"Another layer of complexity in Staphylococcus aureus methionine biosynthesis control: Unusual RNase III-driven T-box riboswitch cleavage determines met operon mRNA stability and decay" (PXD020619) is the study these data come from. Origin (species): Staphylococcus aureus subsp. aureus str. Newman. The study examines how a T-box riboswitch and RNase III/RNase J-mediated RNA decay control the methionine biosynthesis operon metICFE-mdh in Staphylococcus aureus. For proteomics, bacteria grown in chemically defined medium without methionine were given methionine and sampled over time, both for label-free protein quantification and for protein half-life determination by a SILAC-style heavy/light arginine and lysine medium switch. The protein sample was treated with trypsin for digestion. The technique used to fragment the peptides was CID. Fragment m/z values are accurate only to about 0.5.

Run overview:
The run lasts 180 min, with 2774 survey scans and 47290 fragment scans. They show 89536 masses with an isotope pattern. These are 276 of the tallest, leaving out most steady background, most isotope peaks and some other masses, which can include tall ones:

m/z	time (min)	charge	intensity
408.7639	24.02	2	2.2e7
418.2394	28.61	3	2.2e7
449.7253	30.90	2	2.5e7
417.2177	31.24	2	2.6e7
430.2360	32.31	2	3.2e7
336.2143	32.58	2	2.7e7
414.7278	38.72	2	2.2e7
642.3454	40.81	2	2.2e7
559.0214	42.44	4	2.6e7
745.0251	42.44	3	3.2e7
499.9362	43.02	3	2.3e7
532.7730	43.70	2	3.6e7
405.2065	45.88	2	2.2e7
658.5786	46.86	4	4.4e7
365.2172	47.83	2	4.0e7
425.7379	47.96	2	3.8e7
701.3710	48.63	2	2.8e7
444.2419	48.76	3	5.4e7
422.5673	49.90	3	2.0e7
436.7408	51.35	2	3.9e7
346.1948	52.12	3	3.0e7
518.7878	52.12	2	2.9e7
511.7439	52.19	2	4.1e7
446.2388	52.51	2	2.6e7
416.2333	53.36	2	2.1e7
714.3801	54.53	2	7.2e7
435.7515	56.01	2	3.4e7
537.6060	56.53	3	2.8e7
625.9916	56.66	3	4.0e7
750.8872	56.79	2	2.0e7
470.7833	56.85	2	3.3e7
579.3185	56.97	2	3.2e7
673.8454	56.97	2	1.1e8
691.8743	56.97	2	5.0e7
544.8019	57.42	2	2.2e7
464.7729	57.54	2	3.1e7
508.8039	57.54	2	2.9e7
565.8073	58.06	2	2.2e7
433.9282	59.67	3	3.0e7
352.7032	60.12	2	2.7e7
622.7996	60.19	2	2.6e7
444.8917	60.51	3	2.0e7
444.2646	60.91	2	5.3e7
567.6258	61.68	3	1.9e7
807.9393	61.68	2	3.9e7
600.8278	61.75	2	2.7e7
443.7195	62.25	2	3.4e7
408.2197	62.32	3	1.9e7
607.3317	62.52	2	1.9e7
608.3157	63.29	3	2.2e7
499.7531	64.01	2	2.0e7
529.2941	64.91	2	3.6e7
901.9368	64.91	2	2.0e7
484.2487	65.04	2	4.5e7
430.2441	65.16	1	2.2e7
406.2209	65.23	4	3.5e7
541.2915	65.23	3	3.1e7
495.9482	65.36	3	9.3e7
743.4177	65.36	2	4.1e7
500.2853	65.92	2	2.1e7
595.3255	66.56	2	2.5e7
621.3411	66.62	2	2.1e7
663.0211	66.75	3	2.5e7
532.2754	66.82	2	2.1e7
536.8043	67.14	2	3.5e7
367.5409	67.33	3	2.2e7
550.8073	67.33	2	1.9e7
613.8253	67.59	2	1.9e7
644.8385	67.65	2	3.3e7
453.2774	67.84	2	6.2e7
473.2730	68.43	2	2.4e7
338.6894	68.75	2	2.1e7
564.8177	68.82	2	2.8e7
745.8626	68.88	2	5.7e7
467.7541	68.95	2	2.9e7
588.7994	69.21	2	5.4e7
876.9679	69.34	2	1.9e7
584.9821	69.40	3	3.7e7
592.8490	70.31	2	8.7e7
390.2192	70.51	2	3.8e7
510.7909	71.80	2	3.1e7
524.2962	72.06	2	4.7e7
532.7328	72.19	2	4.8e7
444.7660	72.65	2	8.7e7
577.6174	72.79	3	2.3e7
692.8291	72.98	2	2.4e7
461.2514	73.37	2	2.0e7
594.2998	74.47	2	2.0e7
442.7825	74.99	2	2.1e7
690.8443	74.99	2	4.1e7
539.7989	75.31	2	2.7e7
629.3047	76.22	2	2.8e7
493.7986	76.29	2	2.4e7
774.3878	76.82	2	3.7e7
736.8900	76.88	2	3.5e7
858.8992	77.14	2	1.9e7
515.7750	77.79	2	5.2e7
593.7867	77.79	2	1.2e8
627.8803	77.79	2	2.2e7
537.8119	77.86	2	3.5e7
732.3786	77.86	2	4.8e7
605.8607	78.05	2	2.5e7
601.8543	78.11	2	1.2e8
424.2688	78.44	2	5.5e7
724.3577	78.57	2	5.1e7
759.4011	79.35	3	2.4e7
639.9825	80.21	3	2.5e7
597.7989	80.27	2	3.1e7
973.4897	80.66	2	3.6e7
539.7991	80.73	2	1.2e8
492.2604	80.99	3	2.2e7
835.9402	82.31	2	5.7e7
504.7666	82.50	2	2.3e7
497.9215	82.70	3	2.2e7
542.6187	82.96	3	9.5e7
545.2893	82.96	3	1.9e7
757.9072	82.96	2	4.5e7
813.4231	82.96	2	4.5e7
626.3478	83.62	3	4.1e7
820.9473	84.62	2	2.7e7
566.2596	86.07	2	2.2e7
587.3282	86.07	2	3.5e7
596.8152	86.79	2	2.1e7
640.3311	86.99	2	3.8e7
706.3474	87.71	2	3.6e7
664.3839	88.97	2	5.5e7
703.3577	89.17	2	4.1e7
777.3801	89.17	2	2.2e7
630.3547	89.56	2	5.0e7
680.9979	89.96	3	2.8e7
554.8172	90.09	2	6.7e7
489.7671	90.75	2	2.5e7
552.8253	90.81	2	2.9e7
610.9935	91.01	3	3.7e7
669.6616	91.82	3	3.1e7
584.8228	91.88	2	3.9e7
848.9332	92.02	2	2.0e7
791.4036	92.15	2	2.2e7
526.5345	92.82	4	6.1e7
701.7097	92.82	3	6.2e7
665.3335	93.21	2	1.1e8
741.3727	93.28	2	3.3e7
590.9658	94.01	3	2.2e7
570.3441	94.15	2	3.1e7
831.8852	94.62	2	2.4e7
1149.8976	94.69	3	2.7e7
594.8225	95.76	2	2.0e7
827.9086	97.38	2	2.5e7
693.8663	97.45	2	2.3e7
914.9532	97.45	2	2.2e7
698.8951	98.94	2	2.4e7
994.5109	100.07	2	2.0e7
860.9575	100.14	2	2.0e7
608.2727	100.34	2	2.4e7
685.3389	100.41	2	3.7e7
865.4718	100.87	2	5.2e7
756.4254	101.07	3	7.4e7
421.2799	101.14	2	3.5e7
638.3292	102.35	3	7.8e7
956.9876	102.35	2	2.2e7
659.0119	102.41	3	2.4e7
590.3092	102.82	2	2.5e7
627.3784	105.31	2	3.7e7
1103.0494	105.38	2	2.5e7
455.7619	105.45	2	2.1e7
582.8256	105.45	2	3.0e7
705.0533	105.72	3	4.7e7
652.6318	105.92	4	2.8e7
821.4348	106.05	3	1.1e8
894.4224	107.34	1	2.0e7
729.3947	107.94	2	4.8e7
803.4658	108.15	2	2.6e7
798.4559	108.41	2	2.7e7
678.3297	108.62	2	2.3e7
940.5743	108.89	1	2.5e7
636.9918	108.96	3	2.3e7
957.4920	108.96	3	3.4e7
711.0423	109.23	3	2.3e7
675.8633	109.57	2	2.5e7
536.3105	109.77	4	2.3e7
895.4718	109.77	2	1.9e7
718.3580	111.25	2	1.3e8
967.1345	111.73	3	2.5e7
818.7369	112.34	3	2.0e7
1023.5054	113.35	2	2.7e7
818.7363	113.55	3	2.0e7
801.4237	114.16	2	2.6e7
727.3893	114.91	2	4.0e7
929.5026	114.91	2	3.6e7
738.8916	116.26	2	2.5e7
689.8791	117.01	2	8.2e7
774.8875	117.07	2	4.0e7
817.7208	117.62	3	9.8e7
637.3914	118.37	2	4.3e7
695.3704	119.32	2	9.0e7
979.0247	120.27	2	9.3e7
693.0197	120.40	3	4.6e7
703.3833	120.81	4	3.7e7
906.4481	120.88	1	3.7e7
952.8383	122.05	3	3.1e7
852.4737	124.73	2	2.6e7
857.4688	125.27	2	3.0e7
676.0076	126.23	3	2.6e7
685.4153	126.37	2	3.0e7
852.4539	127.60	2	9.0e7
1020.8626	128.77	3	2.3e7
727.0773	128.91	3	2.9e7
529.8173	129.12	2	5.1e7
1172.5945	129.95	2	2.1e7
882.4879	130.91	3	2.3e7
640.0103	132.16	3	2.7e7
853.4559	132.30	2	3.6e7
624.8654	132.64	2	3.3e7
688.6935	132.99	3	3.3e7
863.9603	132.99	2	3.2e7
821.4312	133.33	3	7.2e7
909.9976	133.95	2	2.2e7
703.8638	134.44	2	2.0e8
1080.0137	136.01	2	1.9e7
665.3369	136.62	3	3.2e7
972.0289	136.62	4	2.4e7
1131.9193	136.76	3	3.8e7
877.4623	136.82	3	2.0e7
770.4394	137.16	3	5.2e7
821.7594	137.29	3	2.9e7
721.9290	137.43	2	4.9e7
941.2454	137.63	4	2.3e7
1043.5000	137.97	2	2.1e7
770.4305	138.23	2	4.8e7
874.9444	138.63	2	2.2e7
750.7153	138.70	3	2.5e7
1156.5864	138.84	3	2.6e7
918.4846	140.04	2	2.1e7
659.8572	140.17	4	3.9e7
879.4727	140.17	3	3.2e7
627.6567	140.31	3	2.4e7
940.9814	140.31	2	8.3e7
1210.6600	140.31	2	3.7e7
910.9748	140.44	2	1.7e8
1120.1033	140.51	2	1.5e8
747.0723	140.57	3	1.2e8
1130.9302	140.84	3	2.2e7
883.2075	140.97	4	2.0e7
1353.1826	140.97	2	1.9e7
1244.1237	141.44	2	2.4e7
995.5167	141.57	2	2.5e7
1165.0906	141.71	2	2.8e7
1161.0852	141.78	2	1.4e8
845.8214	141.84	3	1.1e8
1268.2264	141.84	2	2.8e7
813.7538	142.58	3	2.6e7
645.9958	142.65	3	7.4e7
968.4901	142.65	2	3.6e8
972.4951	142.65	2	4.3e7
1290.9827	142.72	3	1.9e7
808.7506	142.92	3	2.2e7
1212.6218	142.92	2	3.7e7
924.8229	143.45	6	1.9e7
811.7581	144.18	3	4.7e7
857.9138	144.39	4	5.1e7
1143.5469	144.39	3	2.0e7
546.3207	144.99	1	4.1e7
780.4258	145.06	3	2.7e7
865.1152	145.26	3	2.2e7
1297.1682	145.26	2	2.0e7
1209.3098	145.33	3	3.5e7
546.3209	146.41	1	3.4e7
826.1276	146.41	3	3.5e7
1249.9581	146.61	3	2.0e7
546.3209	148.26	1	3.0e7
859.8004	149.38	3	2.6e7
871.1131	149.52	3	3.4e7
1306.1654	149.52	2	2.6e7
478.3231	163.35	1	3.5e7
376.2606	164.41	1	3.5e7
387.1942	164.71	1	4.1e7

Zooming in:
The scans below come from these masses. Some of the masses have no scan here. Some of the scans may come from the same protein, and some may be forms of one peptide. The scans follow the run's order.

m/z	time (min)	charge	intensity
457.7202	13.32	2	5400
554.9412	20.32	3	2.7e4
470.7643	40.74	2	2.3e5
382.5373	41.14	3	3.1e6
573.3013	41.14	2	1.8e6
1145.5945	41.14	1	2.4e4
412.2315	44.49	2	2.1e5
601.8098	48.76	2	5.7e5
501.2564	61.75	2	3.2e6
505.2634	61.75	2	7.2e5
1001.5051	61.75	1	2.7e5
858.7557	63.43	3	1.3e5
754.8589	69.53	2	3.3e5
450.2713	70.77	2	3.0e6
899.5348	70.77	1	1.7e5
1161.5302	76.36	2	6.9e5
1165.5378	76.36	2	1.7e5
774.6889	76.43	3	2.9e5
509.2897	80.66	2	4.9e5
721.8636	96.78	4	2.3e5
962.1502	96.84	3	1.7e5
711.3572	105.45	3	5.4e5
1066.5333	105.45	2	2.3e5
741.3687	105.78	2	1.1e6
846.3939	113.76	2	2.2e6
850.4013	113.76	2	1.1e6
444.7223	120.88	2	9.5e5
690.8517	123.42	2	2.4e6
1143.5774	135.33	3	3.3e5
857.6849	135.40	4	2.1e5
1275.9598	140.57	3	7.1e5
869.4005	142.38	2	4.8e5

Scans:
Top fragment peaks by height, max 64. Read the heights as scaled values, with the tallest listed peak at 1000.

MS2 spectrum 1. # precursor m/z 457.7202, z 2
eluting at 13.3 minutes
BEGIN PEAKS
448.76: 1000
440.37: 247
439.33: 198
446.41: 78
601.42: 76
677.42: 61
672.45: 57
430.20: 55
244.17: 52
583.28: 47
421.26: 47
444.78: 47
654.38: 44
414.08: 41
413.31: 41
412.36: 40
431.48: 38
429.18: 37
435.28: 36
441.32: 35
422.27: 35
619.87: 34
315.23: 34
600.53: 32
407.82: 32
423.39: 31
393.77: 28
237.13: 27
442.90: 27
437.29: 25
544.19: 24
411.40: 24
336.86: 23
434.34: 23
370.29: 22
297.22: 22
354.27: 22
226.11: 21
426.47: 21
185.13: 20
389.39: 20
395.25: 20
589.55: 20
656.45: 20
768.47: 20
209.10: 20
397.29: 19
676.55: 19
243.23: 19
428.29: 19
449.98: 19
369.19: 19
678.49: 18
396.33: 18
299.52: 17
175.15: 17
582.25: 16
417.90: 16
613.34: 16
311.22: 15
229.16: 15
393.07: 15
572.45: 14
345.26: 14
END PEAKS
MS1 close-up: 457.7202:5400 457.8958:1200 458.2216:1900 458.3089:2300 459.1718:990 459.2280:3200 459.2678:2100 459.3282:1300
Top candidate: QNAGNDAPK (99%)
Protein: Penicillin binding protein 2 (pbpB, A0A0H3KCS5)
Fragment assignments:
* 244.17 = y2
* 315.23 = y3
* 430.20 = y4
* 601.42 = y6
* 672.45 = y7
* 412.36 = y4-H2O
* 413.31 = y4-NH3
* 354.27 = b4-NH3
* 448.76 = precursor-H2O++

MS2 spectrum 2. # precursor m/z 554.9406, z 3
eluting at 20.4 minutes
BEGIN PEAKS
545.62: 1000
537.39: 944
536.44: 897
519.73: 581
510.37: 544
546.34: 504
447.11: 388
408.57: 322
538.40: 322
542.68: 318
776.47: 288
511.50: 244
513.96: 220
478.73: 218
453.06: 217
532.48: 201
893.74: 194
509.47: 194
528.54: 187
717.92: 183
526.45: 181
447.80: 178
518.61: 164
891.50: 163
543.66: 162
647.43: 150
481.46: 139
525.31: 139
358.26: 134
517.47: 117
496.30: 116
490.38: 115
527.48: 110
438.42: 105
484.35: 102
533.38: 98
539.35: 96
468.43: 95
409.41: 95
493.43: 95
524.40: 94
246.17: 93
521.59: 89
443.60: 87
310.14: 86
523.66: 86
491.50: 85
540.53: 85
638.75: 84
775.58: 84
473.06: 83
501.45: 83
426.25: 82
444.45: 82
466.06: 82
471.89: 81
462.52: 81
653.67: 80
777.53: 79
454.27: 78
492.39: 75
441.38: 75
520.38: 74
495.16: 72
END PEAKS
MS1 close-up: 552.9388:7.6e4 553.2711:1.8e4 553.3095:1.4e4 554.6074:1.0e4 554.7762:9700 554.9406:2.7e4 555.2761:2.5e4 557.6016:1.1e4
Top candidate: IDVLFNNAGVDDASGR (45%)
Protein: Diacetyl reductase [(S)-acetoin forming] (lvr, A0AB74Q520), if the peptide is right
Fragment assignments:
* 776.47 = y8
* 481.46 = y10++
* 717.92 = y14++
* 775.58 = y15++
* 441.38 = b4
* 310.14 = b3-H2O
* 777.53 = y8 iso1

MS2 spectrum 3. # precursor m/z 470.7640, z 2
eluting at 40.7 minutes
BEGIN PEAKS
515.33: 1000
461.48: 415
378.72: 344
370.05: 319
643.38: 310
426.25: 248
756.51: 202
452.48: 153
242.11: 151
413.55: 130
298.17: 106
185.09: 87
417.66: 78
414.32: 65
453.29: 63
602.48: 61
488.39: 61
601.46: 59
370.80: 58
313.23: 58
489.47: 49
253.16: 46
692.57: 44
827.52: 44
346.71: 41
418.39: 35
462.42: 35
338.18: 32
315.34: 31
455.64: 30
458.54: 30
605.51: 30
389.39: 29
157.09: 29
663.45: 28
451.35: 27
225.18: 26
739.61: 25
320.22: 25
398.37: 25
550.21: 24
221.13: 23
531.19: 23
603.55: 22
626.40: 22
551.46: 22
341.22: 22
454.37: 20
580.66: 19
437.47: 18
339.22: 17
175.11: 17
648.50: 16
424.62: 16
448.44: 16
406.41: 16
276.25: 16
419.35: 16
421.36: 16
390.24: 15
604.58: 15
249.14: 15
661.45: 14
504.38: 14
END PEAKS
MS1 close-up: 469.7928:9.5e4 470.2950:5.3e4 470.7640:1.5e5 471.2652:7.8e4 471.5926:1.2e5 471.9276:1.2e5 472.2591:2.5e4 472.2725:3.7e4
Top candidate: LALQPNER (99%)
Protein: Uncharacterized protein (NWMN_0860, A0A0H3K7T7)
Fragment assignments:
* 418.39 = y3
* 515.33 = y4
* 643.38 = y5
* 756.51 = y6
* 378.72 = y6++
* 827.52 = y7
* 185.09 = b2
* 298.17 = b3
* 426.25 = b4
* 626.40 = y5-NH3
* 370.05 = y6-H2O++
* 398.37 = a4
* 461.48 = precursor-H2O++

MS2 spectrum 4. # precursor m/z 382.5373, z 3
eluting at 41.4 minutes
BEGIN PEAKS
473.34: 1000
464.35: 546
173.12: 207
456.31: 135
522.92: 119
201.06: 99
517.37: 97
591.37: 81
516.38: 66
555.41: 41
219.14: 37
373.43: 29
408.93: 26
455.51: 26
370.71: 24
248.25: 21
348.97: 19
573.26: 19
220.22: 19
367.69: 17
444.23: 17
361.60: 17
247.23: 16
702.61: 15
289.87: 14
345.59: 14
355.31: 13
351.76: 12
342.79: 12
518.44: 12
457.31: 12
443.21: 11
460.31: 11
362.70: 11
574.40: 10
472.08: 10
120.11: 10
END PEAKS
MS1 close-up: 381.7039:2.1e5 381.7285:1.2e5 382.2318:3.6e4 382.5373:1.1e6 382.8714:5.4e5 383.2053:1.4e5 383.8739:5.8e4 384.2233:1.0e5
Top candidate: TVENFVTHAK (99%)
Protein: Putative peptidyl-prolyl cis-trans isomerase (SAV0954, Q99VD4)
Fragment assignments:
* 456.31 = y4
* 555.41 = y5
* 408.93 = y7++
* 473.34 = y8++
* 522.92 = y9++
* 201.06 = b2
* 591.37 = b5
* 173.12 = a2
* 464.35 = y8-H2O++ or b8++
* 457.31 = y4 iso1

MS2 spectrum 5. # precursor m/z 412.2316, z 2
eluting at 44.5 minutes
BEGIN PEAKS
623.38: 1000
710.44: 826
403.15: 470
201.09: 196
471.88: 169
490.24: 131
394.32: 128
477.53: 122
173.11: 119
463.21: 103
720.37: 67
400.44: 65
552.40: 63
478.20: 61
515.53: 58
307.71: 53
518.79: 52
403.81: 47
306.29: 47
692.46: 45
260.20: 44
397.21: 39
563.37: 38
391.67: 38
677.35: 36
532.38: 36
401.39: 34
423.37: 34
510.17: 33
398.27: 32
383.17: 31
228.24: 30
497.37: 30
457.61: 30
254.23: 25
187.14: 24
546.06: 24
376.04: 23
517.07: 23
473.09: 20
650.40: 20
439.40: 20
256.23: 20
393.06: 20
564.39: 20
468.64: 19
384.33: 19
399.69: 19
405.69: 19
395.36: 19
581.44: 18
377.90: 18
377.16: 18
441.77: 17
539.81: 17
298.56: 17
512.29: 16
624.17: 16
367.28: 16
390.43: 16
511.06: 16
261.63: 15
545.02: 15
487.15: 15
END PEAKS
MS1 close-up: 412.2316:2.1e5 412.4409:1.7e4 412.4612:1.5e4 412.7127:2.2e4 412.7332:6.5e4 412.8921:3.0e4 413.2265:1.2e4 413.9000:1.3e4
Top candidate: ISAEYIK (99%)
Protein: Uncharacterized protein (NWMN_0860, A0A0H3K7T7)
Fragment assignments:
* 260.20 = y2
* 423.37 = y3
* 552.40 = y4
* 623.38 = y5
* 710.44 = y6
* 201.09 = b2
* 677.35 = b6
* 692.46 = y6-H2O
* 254.23 = b3-H2O
* 383.17 = b4-H2O
* 173.11 = a2
* 403.15 = precursor-H2O++

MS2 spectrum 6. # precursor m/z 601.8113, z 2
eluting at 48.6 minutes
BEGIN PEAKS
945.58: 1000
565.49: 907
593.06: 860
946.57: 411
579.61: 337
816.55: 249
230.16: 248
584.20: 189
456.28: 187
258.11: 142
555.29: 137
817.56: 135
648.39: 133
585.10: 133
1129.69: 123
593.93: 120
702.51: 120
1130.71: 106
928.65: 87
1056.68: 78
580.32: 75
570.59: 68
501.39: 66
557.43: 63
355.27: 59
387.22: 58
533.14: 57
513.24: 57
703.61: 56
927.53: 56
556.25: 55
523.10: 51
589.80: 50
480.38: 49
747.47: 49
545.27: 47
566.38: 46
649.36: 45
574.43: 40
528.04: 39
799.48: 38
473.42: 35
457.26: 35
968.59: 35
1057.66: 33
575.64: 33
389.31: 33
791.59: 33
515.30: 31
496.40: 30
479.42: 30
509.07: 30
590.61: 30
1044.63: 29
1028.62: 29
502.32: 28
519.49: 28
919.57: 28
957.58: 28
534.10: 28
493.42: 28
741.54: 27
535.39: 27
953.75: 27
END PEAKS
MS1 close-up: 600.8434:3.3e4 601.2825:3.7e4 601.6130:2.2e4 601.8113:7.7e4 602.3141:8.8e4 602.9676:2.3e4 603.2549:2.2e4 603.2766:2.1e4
Relative to scan 4, this peptide measures about 57.02 Da heavier. Recurring here: that scan's y4 and y5. Moved by the same mass: that scan's b2 to 258.11, b5 to 648.39.
Top candidate: [Carbamidomethyl]-TVENFVTHAK (80%)
Protein: Putative peptidyl-prolyl cis-trans isomerase (SAV0954, Q99VD4), if the peptide is right
Fragment assignments:
* 355.27 = y3
* 456.28 = y4
* 555.29 = y5
* 702.51 = y6
* 816.55 = y7
* 945.58 = y8
* 1044.63 = y9
* 258.11 = b2
* 387.22 = b3
* 501.39 = b4
* 648.39 = b5
* 747.47 = b6
* 1056.68 = b9
* 799.48 = y7-NH3
* 927.53 = y8-H2O
* 968.59 = b8-NH3
* 230.16 = a2
* 957.58 = a8
* 1028.62 = a9
* 593.06 = precursor-H2O++
* 457.26 = y4 iso1
* 502.32 = b4 iso1
* 556.25 = y5 iso1
* 649.36 = b5 iso1
* 703.61 = y6 iso1
* 817.56 = y7 iso1
* 946.57 = y8 iso1
* 1057.66 = b9 iso1

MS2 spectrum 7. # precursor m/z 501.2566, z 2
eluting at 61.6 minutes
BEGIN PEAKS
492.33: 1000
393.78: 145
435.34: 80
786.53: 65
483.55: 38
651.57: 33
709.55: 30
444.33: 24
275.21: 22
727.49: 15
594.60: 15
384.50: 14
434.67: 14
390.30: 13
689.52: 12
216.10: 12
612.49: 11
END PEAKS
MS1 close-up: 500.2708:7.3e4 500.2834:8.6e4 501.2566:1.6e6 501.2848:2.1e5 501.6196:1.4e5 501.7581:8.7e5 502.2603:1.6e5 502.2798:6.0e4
Top candidate: GGTPWLDQK (99%)
Protein: Putative peptidyl-prolyl cis-trans isomerase (SAV0954, Q99VD4)
Fragment assignments:
* 275.21 = y2
* 390.30 = y3
* 786.53 = y6
* 393.78 = y6++
* 444.33 = y7++
* 612.49 = b6
* 727.49 = b7
* 435.34 = y7-H2O++
* 709.55 = b7-H2O
* 492.33 = precursor-H2O++

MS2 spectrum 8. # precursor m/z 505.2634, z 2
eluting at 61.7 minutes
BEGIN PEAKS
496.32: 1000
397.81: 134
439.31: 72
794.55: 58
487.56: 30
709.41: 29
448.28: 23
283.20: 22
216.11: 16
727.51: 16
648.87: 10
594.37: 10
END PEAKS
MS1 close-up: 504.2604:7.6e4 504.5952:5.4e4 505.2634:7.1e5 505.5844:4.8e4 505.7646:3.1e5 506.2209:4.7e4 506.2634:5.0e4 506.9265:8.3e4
Compared with scan 7, this peptide measures about 8.01 Da heavier. Shifted by that mass, divided by the ion's charge: scan 7's y2 to 283.20, y6 to 794.55, y6++ to 397.81, y7++ to 448.28.
Top candidate: GGTPWLDQK[Label:13C(6)15N(2)] (99%)
Protein: Putative peptidyl-prolyl cis-trans isomerase (SAV0954, Q99VD4)
Fragment assignments:
* 283.20 = y2
* 794.55 = y6
* 397.81 = y6++
* 448.28 = y7++
* 216.11 = b3
* 439.31 = y7-H2O++
* 594.37 = b6-H2O
* 709.41 = b7-H2O
* 496.32 = precursor-H2O++

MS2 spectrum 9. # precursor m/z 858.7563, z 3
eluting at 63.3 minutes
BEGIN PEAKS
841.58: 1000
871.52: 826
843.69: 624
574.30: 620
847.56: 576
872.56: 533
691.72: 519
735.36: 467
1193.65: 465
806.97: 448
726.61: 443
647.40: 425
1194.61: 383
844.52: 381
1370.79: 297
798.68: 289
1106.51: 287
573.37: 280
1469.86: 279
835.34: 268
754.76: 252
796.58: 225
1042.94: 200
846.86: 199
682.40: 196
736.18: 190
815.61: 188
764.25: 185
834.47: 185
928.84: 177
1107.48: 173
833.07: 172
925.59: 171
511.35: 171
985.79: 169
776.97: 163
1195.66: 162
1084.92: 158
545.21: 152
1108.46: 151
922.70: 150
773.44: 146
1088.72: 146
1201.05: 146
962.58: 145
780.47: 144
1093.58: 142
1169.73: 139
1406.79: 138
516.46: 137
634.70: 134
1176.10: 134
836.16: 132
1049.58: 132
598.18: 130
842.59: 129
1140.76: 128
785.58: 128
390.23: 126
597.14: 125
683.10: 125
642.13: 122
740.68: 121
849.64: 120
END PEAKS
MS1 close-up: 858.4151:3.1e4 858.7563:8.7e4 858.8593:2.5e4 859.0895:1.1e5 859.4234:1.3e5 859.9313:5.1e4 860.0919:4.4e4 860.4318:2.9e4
Top candidate: RPSSVSGSIPSINVSGSQDNNTTNR (99%)
Protein: Penicillin binding protein 2 (pbpB, A0A0H3KCS5)
Fragment assignments:
* 390.23 = y3
* 834.47 = y7
* 962.58 = y8
* 1049.58 = y9
* 1106.51 = y10
* 1193.65 = y11
* 1406.79 = y13
* 871.52 = b9
* 642.13 = b13++
* 691.72 = b14++
* 735.36 = b15++
* 806.97 = b17++
* 928.84 = b19++
* 985.79 = b20++
* 1042.94 = b21++
* 682.40 = b14-H2O++
* 872.56 = b9 iso1
* 1107.48 = y10 iso1
* 1194.61 = y11 iso1

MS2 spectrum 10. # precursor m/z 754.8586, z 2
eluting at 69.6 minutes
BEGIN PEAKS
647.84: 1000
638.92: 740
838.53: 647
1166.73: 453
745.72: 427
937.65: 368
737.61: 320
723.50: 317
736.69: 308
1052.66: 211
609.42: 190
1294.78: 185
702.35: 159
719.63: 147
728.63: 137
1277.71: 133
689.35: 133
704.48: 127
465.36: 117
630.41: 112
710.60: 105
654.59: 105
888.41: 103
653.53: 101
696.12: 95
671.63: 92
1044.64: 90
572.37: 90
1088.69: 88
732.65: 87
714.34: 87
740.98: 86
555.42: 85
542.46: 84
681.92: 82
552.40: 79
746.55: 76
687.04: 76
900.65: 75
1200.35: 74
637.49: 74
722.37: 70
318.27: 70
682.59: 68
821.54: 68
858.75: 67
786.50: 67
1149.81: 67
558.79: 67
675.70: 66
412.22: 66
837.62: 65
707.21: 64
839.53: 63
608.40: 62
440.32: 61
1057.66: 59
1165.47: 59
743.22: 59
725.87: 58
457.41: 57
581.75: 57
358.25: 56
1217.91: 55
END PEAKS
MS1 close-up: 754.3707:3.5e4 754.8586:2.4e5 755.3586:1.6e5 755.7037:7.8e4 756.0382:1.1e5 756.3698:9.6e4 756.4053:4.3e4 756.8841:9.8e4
Top candidate: TLQNDVDNGSFYK[Label:13C(6)15N(2)] (99%)
Protein: Penicillin binding protein 2 (pbpB, A0A0H3KCS5)
Fragment assignments:
* 318.27 = y2
* 465.36 = y3
* 552.40 = y4
* 609.42 = y5
* 723.50 = y6
* 838.53 = y7
* 937.65 = y8
* 1052.66 = y9
* 1166.73 = y10
* 1294.78 = y11
* 647.84 = y11++
* 704.48 = y12++
* 457.41 = b4
* 572.37 = b5
* 671.63 = b6
* 786.50 = b7
* 900.65 = b8
* 1044.64 = b10
* 821.54 = y7-NH3
* 1277.71 = y11-NH3
* 638.92 = y11-H2O++
* 440.32 = b4-NH3
* 555.42 = b5-NH3
* 653.53 = b6-H2O
* 745.72 = precursor-H2O++
* 839.53 = y7 iso1

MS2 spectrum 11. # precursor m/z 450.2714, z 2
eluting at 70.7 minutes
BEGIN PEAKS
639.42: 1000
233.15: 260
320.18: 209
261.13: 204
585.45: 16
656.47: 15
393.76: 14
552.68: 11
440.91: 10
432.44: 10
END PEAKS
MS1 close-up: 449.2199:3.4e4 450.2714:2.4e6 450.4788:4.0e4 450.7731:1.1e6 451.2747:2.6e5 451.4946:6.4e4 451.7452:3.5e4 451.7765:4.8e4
Top candidate: LFPNIAPK (99%)
Protein: Putative peptidyl-prolyl cis-trans isomerase (SAV0954, Q99VD4)
Fragment assignments:
* 639.42 = y6
* 320.18 = y6++
* 261.13 = b2
* 585.45 = b5
* 656.47 = b6
* 233.15 = a2

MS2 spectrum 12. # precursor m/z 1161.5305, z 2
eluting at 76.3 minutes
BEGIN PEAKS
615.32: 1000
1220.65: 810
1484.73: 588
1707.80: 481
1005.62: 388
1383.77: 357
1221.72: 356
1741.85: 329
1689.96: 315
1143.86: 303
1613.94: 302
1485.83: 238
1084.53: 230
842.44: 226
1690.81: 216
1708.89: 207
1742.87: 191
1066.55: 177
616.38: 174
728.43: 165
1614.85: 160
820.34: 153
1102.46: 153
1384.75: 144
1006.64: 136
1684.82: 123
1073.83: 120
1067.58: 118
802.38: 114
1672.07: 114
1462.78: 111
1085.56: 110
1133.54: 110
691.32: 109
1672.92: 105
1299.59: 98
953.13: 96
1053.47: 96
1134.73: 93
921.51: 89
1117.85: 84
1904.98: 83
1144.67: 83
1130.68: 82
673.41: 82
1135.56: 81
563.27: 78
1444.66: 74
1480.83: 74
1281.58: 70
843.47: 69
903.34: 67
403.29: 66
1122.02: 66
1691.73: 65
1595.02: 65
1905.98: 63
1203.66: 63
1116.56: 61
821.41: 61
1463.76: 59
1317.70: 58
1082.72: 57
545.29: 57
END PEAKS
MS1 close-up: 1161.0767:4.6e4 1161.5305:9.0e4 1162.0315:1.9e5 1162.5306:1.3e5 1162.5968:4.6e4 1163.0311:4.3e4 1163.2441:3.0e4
Top candidate: TGTGTYGAETYSQYNLPDNAAK (99%)
Protein: Penicillin binding protein 2 (pbpB, A0A0H3KCS5)
Fragment assignments:
* 403.29 = y4
* 615.32 = y6
* 728.43 = y7
* 842.44 = y8
* 1005.62 = y9
* 1133.54 = y10
* 1220.65 = y11
* 1383.77 = y12
* 1484.73 = y13
* 1613.94 = y14
* 1684.82 = y15
* 1741.85 = y16
* 1904.98 = y17
* 953.13 = y17++
* 1082.72 = y20++
* 1102.46 = b11
* 1317.70 = b13
* 1480.83 = b14
* 1707.80 = b16
* 1116.56 = y10-NH3
* 1203.66 = y11-NH3
* 563.27 = b6-H2O
* 691.32 = b8-H2O
* 820.34 = b9-H2O
* 921.51 = b10-H2O
* 1084.53 = b11-H2O
* 1299.59 = b13-H2O
* 616.38 = y6 iso1
* 843.47 = y8 iso1
* 1006.64 = y9 iso1
* 1085.56 = b11-H2O iso1
* 1134.73 = y10 iso1
* 1221.72 = y11 iso1
* 1384.75 = y12 iso1
* 1485.83 = y13 iso1
* 1614.85 = y14 iso1
* 1708.89 = b16 iso1
* 1742.87 = y16 iso1
* 1905.98 = y17 iso1

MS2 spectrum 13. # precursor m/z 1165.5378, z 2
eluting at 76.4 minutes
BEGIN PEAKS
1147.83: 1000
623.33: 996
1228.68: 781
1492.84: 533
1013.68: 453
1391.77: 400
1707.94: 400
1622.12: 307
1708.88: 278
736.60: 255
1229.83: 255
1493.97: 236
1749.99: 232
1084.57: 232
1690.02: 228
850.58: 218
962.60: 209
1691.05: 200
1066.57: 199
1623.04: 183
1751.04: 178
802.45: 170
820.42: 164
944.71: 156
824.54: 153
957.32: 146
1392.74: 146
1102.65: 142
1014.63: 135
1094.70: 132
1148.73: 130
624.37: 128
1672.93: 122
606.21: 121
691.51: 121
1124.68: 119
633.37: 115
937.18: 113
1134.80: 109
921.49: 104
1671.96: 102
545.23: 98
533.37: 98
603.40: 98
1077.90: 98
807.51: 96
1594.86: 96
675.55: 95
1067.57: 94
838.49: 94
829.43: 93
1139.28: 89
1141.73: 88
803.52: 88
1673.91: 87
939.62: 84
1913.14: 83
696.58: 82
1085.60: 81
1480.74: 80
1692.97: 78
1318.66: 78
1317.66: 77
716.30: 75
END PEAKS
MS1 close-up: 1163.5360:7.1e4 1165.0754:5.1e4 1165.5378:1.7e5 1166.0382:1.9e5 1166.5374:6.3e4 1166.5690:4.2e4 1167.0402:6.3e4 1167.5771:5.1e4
Relative to scan 12, this peptide measures about 8.01 Da heavier. Shared peaks include scan 12's b11, b13, b14 and b16. Moved by the same mass: scan 12's y6 to 623.33, y7 to 736.60, y8 to 850.58, y9 to 1013.68, y10 to 1141.73.
Top candidate: TGTGTYGAETYSQYNLPDNAAK[Label:13C(6)15N(2)] (99%)
Protein: Penicillin binding protein 2 (pbpB, A0A0H3KCS5)
Fragment assignments:
* 623.33 = y6
* 736.60 = y7
* 850.58 = y8
* 1013.68 = y9
* 1141.73 = y10
* 1228.68 = y11
* 1391.77 = y12
* 696.58 = y12++
* 1492.84 = y13
* 1622.12 = y14
* 1692.97 = y15
* 1749.99 = y16
* 1913.14 = y17
* 957.32 = y17++
* 838.49 = b9
* 939.62 = b10
* 1102.65 = b11
* 1317.66 = b13
* 1480.74 = b14
* 1594.86 = b15
* 1707.94 = b16
* 1124.68 = y10-NH3
* 691.51 = b8-H2O
* 820.42 = b9-H2O
* 921.49 = b10-H2O
* 1084.57 = b11-H2O
* 624.37 = y6 iso1
* 1014.63 = y9 iso1
* 1085.60 = b11-H2O iso1
* 1229.83 = y11 iso1
* 1318.66 = b13 iso1
* 1392.74 = y12 iso1
* 1493.97 = y13 iso1
* 1623.04 = y14 iso1
* 1708.88 = b16 iso1
* 1751.04 = y16 iso1

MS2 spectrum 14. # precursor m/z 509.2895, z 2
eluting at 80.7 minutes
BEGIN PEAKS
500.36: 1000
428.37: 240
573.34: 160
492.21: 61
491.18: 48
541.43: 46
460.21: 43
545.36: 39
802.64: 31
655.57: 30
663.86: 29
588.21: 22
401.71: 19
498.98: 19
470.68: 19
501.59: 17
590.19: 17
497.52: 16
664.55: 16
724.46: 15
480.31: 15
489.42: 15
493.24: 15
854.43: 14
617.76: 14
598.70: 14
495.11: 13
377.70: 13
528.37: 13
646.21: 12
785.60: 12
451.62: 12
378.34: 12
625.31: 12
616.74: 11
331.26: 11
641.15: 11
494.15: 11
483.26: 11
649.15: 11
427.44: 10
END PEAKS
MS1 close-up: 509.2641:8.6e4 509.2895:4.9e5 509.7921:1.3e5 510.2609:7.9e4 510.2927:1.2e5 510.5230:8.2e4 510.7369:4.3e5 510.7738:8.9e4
Top candidate: QSFNIPALK (99%)
Protein: Penicillin binding protein 2 (pbpB, A0A0H3KCS5)
Fragment assignments:
* 428.37 = y4
* 541.43 = y5
* 655.57 = y6
* 802.64 = y7
* 460.21 = b4-NH3
* 573.34 = b5-NH3
* 500.36 = precursor-H2O++

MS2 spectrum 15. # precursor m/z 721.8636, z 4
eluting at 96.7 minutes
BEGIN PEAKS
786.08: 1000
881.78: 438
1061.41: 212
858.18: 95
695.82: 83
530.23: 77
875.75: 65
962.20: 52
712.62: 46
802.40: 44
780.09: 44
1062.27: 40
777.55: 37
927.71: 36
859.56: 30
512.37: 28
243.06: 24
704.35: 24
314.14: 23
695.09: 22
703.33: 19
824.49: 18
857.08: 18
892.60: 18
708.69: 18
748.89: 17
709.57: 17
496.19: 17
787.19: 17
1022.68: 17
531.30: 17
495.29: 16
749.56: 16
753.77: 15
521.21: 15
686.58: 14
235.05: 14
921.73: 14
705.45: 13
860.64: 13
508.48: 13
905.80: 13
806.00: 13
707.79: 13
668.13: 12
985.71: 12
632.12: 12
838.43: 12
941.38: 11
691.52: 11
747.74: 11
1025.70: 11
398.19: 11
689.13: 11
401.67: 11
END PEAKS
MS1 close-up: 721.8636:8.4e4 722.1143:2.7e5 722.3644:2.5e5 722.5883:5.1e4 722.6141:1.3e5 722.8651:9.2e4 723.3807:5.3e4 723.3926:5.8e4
Top candidate: NQATDPHPTGSSLKPFLAYGPAIENMK (90%)
Protein: Penicillin binding protein 2 (pbpB, A0A0H3KCS5)
Fragment assignments:
* 802.40 = y7
* 859.56 = y8
* 962.20 = y18++
* 1061.41 = y20++
* 786.08 = y22+++
* 858.18 = y24+++
* 881.78 = y25+++
* 243.06 = b2
* 314.14 = b3
* 530.23 = b5
* 531.30 = b5 iso1
* 860.64 = y8 iso1

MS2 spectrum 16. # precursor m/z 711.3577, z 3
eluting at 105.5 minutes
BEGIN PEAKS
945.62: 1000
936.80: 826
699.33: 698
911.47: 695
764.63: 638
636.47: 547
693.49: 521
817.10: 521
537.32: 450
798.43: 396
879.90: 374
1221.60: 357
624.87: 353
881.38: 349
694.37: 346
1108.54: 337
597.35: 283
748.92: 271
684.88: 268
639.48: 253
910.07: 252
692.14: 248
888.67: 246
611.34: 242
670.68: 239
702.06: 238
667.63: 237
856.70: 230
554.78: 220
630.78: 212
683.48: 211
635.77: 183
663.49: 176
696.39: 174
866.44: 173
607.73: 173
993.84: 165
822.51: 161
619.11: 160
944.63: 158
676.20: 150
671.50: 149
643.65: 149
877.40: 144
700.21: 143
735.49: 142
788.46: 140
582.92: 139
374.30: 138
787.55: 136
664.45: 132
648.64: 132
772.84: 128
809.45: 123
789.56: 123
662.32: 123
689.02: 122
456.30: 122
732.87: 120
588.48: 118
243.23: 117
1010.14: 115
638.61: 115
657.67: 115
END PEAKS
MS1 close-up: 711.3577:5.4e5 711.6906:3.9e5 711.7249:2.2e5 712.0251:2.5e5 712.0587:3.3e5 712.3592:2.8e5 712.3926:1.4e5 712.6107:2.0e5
Top candidate: LEQEYSKDDIFQVYLNK (99%)
Protein: Penicillin binding protein 2 (pbpB, A0A0H3KCS5)
Fragment assignments:
* 374.30 = y3
* 537.32 = y4
* 636.47 = y5
* 764.63 = y6
* 911.47 = y7
* 692.14 = y11++
* 735.49 = y12++
* 817.10 = y13++
* 881.38 = y14++
* 945.62 = y15++
* 1010.14 = y16++
* 243.23 = b2
* 663.49 = b5
* 1108.54 = b9
* 554.78 = b9++
* 1221.60 = b10
* 611.34 = b10++
* 684.88 = b11++
* 748.92 = b12++
* 798.43 = b13++
* 879.90 = b14++
* 936.80 = b15++
* 993.84 = b16++

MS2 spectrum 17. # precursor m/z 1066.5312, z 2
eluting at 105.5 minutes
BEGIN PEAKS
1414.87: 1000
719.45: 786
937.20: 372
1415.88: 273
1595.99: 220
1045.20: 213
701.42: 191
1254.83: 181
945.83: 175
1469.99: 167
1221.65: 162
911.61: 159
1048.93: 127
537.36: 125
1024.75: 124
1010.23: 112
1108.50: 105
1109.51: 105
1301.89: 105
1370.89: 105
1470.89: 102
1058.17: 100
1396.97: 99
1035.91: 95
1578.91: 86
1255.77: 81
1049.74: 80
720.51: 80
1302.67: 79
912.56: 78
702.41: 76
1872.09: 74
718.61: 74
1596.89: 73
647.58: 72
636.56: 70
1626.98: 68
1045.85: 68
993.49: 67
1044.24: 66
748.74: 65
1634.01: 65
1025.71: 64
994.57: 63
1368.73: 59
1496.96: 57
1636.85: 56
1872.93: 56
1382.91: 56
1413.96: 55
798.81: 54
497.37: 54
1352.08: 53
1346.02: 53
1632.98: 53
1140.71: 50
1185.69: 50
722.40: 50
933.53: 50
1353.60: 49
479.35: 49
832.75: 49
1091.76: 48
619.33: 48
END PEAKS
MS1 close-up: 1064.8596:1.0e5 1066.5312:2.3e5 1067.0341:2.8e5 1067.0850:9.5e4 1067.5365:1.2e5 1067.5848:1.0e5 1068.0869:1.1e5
The same neutral mass as scan 16, in a different charge state and at about the same time. Recurring here: that scan's b9, b10, y4, y5, y7, y15++ and y16++.
Top candidate: LEQEYSKDDIFQVYLNK (99%)
Protein: Penicillin binding protein 2 (pbpB, A0A0H3KCS5)
Fragment assignments:
* 537.36 = y4
* 636.56 = y5
* 911.61 = y7
* 1024.75 = y8
* 1254.83 = y10
* 1382.91 = y11
* 1469.99 = y12
* 1632.98 = y13
* 945.83 = y15++
* 1010.23 = y16++
* 993.49 = b8
* 1108.50 = b9
* 1221.65 = b10
* 1368.73 = b11
* 1496.96 = b12
* 1595.99 = b13
* 1091.76 = b9-NH3
* 1578.91 = b13-NH3
* 722.40 = a6
* 912.56 = y7 iso1
* 1025.71 = y8 iso1
* 1255.77 = y10 iso1
* 1470.89 = y12 iso1
* 1596.89 = b13 iso1
* 1634.01 = y13 iso1

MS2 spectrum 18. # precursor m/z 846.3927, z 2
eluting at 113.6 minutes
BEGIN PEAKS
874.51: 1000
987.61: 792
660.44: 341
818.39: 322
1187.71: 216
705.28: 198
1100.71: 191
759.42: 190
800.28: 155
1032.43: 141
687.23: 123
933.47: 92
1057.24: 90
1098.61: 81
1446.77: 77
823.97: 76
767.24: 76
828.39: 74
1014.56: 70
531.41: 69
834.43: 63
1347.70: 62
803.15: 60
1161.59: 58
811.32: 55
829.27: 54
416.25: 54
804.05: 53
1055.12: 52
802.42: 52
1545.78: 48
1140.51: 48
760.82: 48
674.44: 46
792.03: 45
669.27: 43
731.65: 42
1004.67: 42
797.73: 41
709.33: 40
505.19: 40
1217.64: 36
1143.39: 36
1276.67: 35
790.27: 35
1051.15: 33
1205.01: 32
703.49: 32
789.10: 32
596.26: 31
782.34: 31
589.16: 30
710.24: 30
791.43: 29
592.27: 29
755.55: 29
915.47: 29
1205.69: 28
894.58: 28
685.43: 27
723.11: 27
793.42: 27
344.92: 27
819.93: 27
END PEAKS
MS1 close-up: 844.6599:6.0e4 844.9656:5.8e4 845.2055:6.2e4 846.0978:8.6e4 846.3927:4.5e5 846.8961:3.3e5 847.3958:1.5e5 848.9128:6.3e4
Top candidate: DGGDC[Carbamidomethyl]SLIDVEDGIVK (99%)
Protein: Uncharacterized protein (NWMN_0807, A0A0H3K7R0)
Fragment assignments:
* 416.25 = y4
* 531.41 = y5
* 660.44 = y6
* 759.42 = y7
* 874.51 = y8
* 987.61 = y9
* 1100.71 = y10
* 1187.71 = y11
* 1347.70 = y12
* 674.44 = y12++
* 789.10 = y15++
* 505.19 = b5
* 592.27 = b6
* 705.28 = b7
* 818.39 = b8
* 933.47 = b9
* 1032.43 = b10
* 1161.59 = b11
* 1276.67 = b12
* 1446.77 = b14
* 1545.78 = b15
* 687.23 = b7-H2O
* 800.28 = b8-H2O
* 915.47 = b9-H2O
* 1014.56 = b10-H2O

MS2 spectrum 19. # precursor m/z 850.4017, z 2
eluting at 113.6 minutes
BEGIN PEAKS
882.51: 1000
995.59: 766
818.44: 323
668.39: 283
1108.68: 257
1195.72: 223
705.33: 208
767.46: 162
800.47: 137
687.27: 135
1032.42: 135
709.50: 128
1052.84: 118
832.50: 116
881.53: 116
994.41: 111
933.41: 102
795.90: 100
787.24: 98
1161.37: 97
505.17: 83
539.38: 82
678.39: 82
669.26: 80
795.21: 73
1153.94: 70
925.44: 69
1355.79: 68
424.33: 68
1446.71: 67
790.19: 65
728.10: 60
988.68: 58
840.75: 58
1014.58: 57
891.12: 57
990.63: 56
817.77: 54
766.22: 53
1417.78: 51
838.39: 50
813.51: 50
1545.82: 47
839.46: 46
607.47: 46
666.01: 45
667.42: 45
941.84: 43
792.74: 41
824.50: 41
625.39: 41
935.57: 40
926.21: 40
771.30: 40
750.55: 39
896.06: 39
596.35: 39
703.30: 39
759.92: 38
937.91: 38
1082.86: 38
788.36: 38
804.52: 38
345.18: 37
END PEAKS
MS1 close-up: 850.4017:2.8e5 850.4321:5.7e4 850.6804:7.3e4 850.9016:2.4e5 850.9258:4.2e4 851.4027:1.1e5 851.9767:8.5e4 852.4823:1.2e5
Relative to scan 18, this peptide measures about 8.02 Da heavier. The peaks in common include scan 18's b5, b7, b8, b9, b10, b11, b14 and b15. Shifted by that mass: that scan's y4 to 424.33, y5 to 539.38, y6 to 668.39, y7 to 767.46, y8 to 882.51.
Top candidate: DGGDC[Carbamidomethyl]SLIDVEDGIVK[Label:13C(6)15N(2)] (99%)
Protein: Uncharacterized protein (NWMN_0807, A0A0H3K7R0)
Fragment assignments:
* 424.33 = y4
* 539.38 = y5
* 668.39 = y6
* 767.46 = y7
* 882.51 = y8
* 995.59 = y9
* 1108.68 = y10
* 1195.72 = y11
* 1355.79 = y12
* 678.39 = y12++
* 345.18 = b4
* 505.17 = b5
* 705.33 = b7
* 818.44 = b8
* 933.41 = b9
* 1032.42 = b10
* 1161.37 = b11
* 1446.71 = b14
* 1545.82 = b15
* 750.55 = y7-NH3
* 687.27 = b7-H2O
* 800.47 = b8-H2O
* 1014.58 = b10-H2O
* 669.26 = y6 iso1

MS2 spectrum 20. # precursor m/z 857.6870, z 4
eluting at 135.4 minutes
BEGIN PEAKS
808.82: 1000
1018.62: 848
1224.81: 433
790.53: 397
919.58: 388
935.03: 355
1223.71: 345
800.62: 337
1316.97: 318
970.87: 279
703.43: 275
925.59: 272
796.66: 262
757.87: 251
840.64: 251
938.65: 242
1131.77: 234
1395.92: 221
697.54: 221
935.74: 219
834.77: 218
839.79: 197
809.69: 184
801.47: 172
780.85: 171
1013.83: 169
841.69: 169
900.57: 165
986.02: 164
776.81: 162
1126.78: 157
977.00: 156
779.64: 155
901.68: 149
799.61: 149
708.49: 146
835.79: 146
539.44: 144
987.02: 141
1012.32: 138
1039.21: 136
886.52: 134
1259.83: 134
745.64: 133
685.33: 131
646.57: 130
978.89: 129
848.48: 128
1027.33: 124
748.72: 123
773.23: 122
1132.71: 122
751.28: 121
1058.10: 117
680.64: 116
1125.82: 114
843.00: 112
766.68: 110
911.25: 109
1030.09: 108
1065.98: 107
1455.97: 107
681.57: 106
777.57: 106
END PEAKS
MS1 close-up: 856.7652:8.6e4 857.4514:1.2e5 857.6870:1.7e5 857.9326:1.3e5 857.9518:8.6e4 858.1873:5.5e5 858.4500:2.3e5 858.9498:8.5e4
Top candidate: DLKDLNLAEEAYLAGLPQVPNNYNIYDHPK (90%)
Protein: Penicillin binding protein 2 (pbpB, A0A0H3KCS5)
Fragment assignments:
* 886.52 = y7
* 935.03 = y16++
* 970.87 = y17++
* 808.82 = b15++
* 1027.33 = y18++ or b19++

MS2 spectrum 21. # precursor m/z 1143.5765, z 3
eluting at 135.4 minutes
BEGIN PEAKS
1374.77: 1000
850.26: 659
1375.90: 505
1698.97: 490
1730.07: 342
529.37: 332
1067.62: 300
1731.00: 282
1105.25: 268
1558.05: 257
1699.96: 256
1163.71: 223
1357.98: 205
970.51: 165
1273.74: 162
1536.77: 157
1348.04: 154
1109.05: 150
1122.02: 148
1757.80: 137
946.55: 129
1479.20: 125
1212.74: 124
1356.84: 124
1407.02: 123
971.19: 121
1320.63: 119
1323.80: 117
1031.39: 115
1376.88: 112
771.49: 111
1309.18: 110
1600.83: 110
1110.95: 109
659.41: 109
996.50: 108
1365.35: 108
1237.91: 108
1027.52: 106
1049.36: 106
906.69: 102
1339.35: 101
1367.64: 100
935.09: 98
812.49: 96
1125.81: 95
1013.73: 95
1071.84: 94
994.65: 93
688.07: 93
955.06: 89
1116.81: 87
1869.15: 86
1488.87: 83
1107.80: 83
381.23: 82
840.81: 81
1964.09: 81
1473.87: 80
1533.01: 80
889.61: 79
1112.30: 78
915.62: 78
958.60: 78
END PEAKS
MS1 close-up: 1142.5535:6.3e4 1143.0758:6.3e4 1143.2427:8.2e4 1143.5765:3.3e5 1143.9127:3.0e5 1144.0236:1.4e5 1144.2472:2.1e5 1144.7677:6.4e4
Top candidate: DLKDLNLAEEAYLAGLPQ[Deamidated]VPNNYNIYDHPK (35%) / DLKDLNLAEEAYLAGLPQVPN[Deamidated]NYNIYDHPK (10%)
Protein: Penicillin binding protein 2 (pbpB, A0A0H3KCS5), if the peptide is right
Fragment assignments, taking the likeliest candidate:
* 381.23 = y3
* 659.41 = y5
* 1163.71 = y9
* 1374.77 = y11
* 688.07 = y11++
* 1473.87 = y12
* 1699.96 = y14
* 971.19 = y17++
* 1109.05 = y19++
* 1273.74 = y22++
* 1309.18 = y23++
* 1479.20 = y26++
* 1536.77 = y27++
* 1600.83 = y28++
* 812.49 = b7
* 1212.74 = b11
* 1488.87 = b13
* 1730.07 = b16
* 994.65 = b9-H2O
* 1067.62 = b20-H2O++ or y28+++
* 1356.84 = y24-H2O++ or y11-H2O
* 1731.00 = b16 iso1

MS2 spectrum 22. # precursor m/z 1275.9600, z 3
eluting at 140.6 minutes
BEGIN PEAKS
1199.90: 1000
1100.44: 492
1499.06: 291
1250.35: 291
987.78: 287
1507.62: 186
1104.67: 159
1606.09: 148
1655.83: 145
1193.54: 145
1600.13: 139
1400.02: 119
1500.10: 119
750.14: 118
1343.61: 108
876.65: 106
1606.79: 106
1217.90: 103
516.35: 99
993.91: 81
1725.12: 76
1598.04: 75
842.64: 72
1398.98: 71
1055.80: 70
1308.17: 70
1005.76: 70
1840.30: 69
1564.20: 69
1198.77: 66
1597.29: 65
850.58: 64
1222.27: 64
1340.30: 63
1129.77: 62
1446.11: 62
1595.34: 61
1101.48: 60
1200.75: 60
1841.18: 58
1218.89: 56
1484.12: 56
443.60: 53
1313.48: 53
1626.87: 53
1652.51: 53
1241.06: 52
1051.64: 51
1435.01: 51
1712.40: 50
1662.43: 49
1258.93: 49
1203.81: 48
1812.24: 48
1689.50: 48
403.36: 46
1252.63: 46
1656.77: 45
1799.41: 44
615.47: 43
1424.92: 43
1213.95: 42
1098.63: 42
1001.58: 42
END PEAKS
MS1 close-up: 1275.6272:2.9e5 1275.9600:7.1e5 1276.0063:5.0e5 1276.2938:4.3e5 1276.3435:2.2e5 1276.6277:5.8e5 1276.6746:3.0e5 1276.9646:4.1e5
Top candidate: EVPQNMLSQLADGGWPQ[Deamidated]PIVDAYGEKGGTPWLDQK (70%)
Protein: Putative peptidyl-prolyl cis-trans isomerase (SAV0954, Q99VD4), if the peptide is right
Fragment assignments:
* 1001.58 = y9
* 1129.77 = y10
* 987.78 = y18++
* 1100.44 = y20++
* 1222.27 = y22++
* 1250.35 = y23++
* 1308.17 = y24++
* 1343.61 = y25++
* 1400.02 = y26++
* 1507.62 = y28++
* 1564.20 = y29++
* 1799.41 = y33++
* 1199.90 = y33+++
* 1626.87 = b15
* 1662.43 = b31++
* 1340.30 = b25-H2O++
* 1193.54 = y21++ or b11-H2O
* 1499.06 = y28-H2O++ or y28-NH3++

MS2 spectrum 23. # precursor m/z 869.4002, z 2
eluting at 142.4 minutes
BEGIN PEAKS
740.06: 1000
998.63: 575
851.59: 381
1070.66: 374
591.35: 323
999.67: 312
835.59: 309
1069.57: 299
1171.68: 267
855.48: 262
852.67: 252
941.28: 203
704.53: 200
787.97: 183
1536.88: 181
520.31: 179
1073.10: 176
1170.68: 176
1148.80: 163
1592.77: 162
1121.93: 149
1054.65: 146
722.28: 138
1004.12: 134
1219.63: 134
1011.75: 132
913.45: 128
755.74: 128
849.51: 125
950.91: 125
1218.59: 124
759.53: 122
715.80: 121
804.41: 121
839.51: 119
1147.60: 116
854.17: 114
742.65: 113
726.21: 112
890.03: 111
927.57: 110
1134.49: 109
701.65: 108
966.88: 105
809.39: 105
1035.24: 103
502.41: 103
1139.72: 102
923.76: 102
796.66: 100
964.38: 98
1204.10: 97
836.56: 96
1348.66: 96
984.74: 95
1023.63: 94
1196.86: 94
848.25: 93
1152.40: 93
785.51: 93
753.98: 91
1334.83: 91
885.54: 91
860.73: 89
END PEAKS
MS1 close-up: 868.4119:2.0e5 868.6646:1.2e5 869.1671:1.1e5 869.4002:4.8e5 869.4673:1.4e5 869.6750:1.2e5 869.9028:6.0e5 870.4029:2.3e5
Top candidate: AMSDYTAYMLAEMLK (99%)
Protein: Penicillin binding protein 2 (pbpB, A0A0H3KCS5)
Fragment assignments:
* 520.31 = y4
* 591.35 = y5
* 704.53 = y6
* 835.59 = y7
* 998.63 = y8
* 1069.57 = y9
* 1170.68 = y10
* 740.06 = b7
* 1147.60 = b10
* 1218.59 = b11
* 502.41 = y4-H2O
* 722.28 = b7-H2O
* 885.54 = b8-H2O
* 860.73 = precursor-H2O++
* 836.56 = y7 iso1
* 999.67 = y8 iso1

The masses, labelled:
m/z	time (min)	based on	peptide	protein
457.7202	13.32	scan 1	QNAGNDAPK	pbpB
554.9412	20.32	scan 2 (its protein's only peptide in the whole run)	IDVLFNNAGVDDASGR (only a guess)	lvr, if the peptide is right (rests on one peptide)
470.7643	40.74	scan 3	LALQPNER	Uncharacterized protein (A0A0H3K7T7)
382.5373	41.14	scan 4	TVENFVTHAK	SAV0954
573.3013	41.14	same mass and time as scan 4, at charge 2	TVENFVTHAK	SAV0954
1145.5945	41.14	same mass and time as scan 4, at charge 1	TVENFVTHAK	SAV0954
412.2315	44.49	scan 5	ISAEYIK	Uncharacterized protein (A0A0H3K7T7)
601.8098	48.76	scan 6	[Carbamidomethyl]-TVENFVTHAK (uncertain)	SAV0954, if the peptide is right
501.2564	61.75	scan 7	GGTPWLDQK	SAV0954
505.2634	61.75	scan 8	GGTPWLDQK[Label:13C(6)15N(2)]	SAV0954
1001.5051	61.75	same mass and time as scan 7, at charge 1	GGTPWLDQK	SAV0954
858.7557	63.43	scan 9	RPSSVSGSIPSINVSGSQDNNTTNR	pbpB
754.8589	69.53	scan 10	TLQNDVDNGSFYK[Label:13C(6)15N(2)]	pbpB
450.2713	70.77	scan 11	LFPNIAPK	SAV0954
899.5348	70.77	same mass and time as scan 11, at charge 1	LFPNIAPK	SAV0954
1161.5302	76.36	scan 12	TGTGTYGAETYSQYNLPDNAAK	pbpB
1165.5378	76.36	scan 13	TGTGTYGAETYSQYNLPDNAAK[Label:13C(6)15N(2)]	pbpB
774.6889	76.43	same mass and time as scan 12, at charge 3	TGTGTYGAETYSQYNLPDNAAK	pbpB
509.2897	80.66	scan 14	QSFNIPALK	pbpB
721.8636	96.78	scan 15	NQATDPHPTGSSLKPFLAYGPAIENMK	pbpB
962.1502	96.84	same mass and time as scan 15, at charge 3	NQATDPHPTGSSLKPFLAYGPAIENMK	pbpB
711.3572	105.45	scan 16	LEQEYSKDDIFQVYLNK	pbpB
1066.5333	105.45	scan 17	LEQEYSKDDIFQVYLNK	pbpB
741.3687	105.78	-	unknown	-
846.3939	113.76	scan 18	DGGDC[Carbamidomethyl]SLIDVEDGIVK	Uncharacterized protein (A0A0H3K7R0)
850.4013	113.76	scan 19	DGGDC[Carbamidomethyl]SLIDVEDGIVK[Label:13C(6)15N(2)]	Uncharacterized protein (A0A0H3K7R0)
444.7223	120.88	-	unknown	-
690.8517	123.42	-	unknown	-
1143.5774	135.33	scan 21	DLKDLNLAEEAYLAGLPQ[Deamidated]VPNNYNIYDHPK (only a guess)	pbpB, if the peptide is right
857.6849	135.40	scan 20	DLKDLNLAEEAYLAGLPQVPNNYNIYDHPK	pbpB
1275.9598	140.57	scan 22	EVPQNMLSQLADGGWPQ[Deamidated]PIVDAYGEKGGTPWLDQK (uncertain)	SAV0954, if the peptide is right
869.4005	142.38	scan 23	AMSDYTAYMLAEMLK	pbpB

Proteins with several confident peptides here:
- Scans 1, 9, 10, 12, 13, 14, 15, 16, 17, 20 and 23: 9 peptides of Penicillin binding protein 2 (pbpB, A0A0H3KCS5). These scans cover residues 178-194, 215-244, 342-354, 388-414, 453-461, 468-476, 547-561, 584-605 and 665-689 of its 727 residues. Scan 21 may belong here too.
- Scans 3 and 5: 2 peptides of Uncharacterized protein (NWMN_0860, A0A0H3K7T7). These scans cover residues 394-400 and 479-486 of its 551 residues.
- Scans 4, 7, 8 and 11: 3 peptides of Putative peptidyl-prolyl cis-trans isomerase (SAV0954, Q99VD4). These scans cover residues 31-48 and 148-156 of its 197 residues. Scans 6 and 22 may belong here too.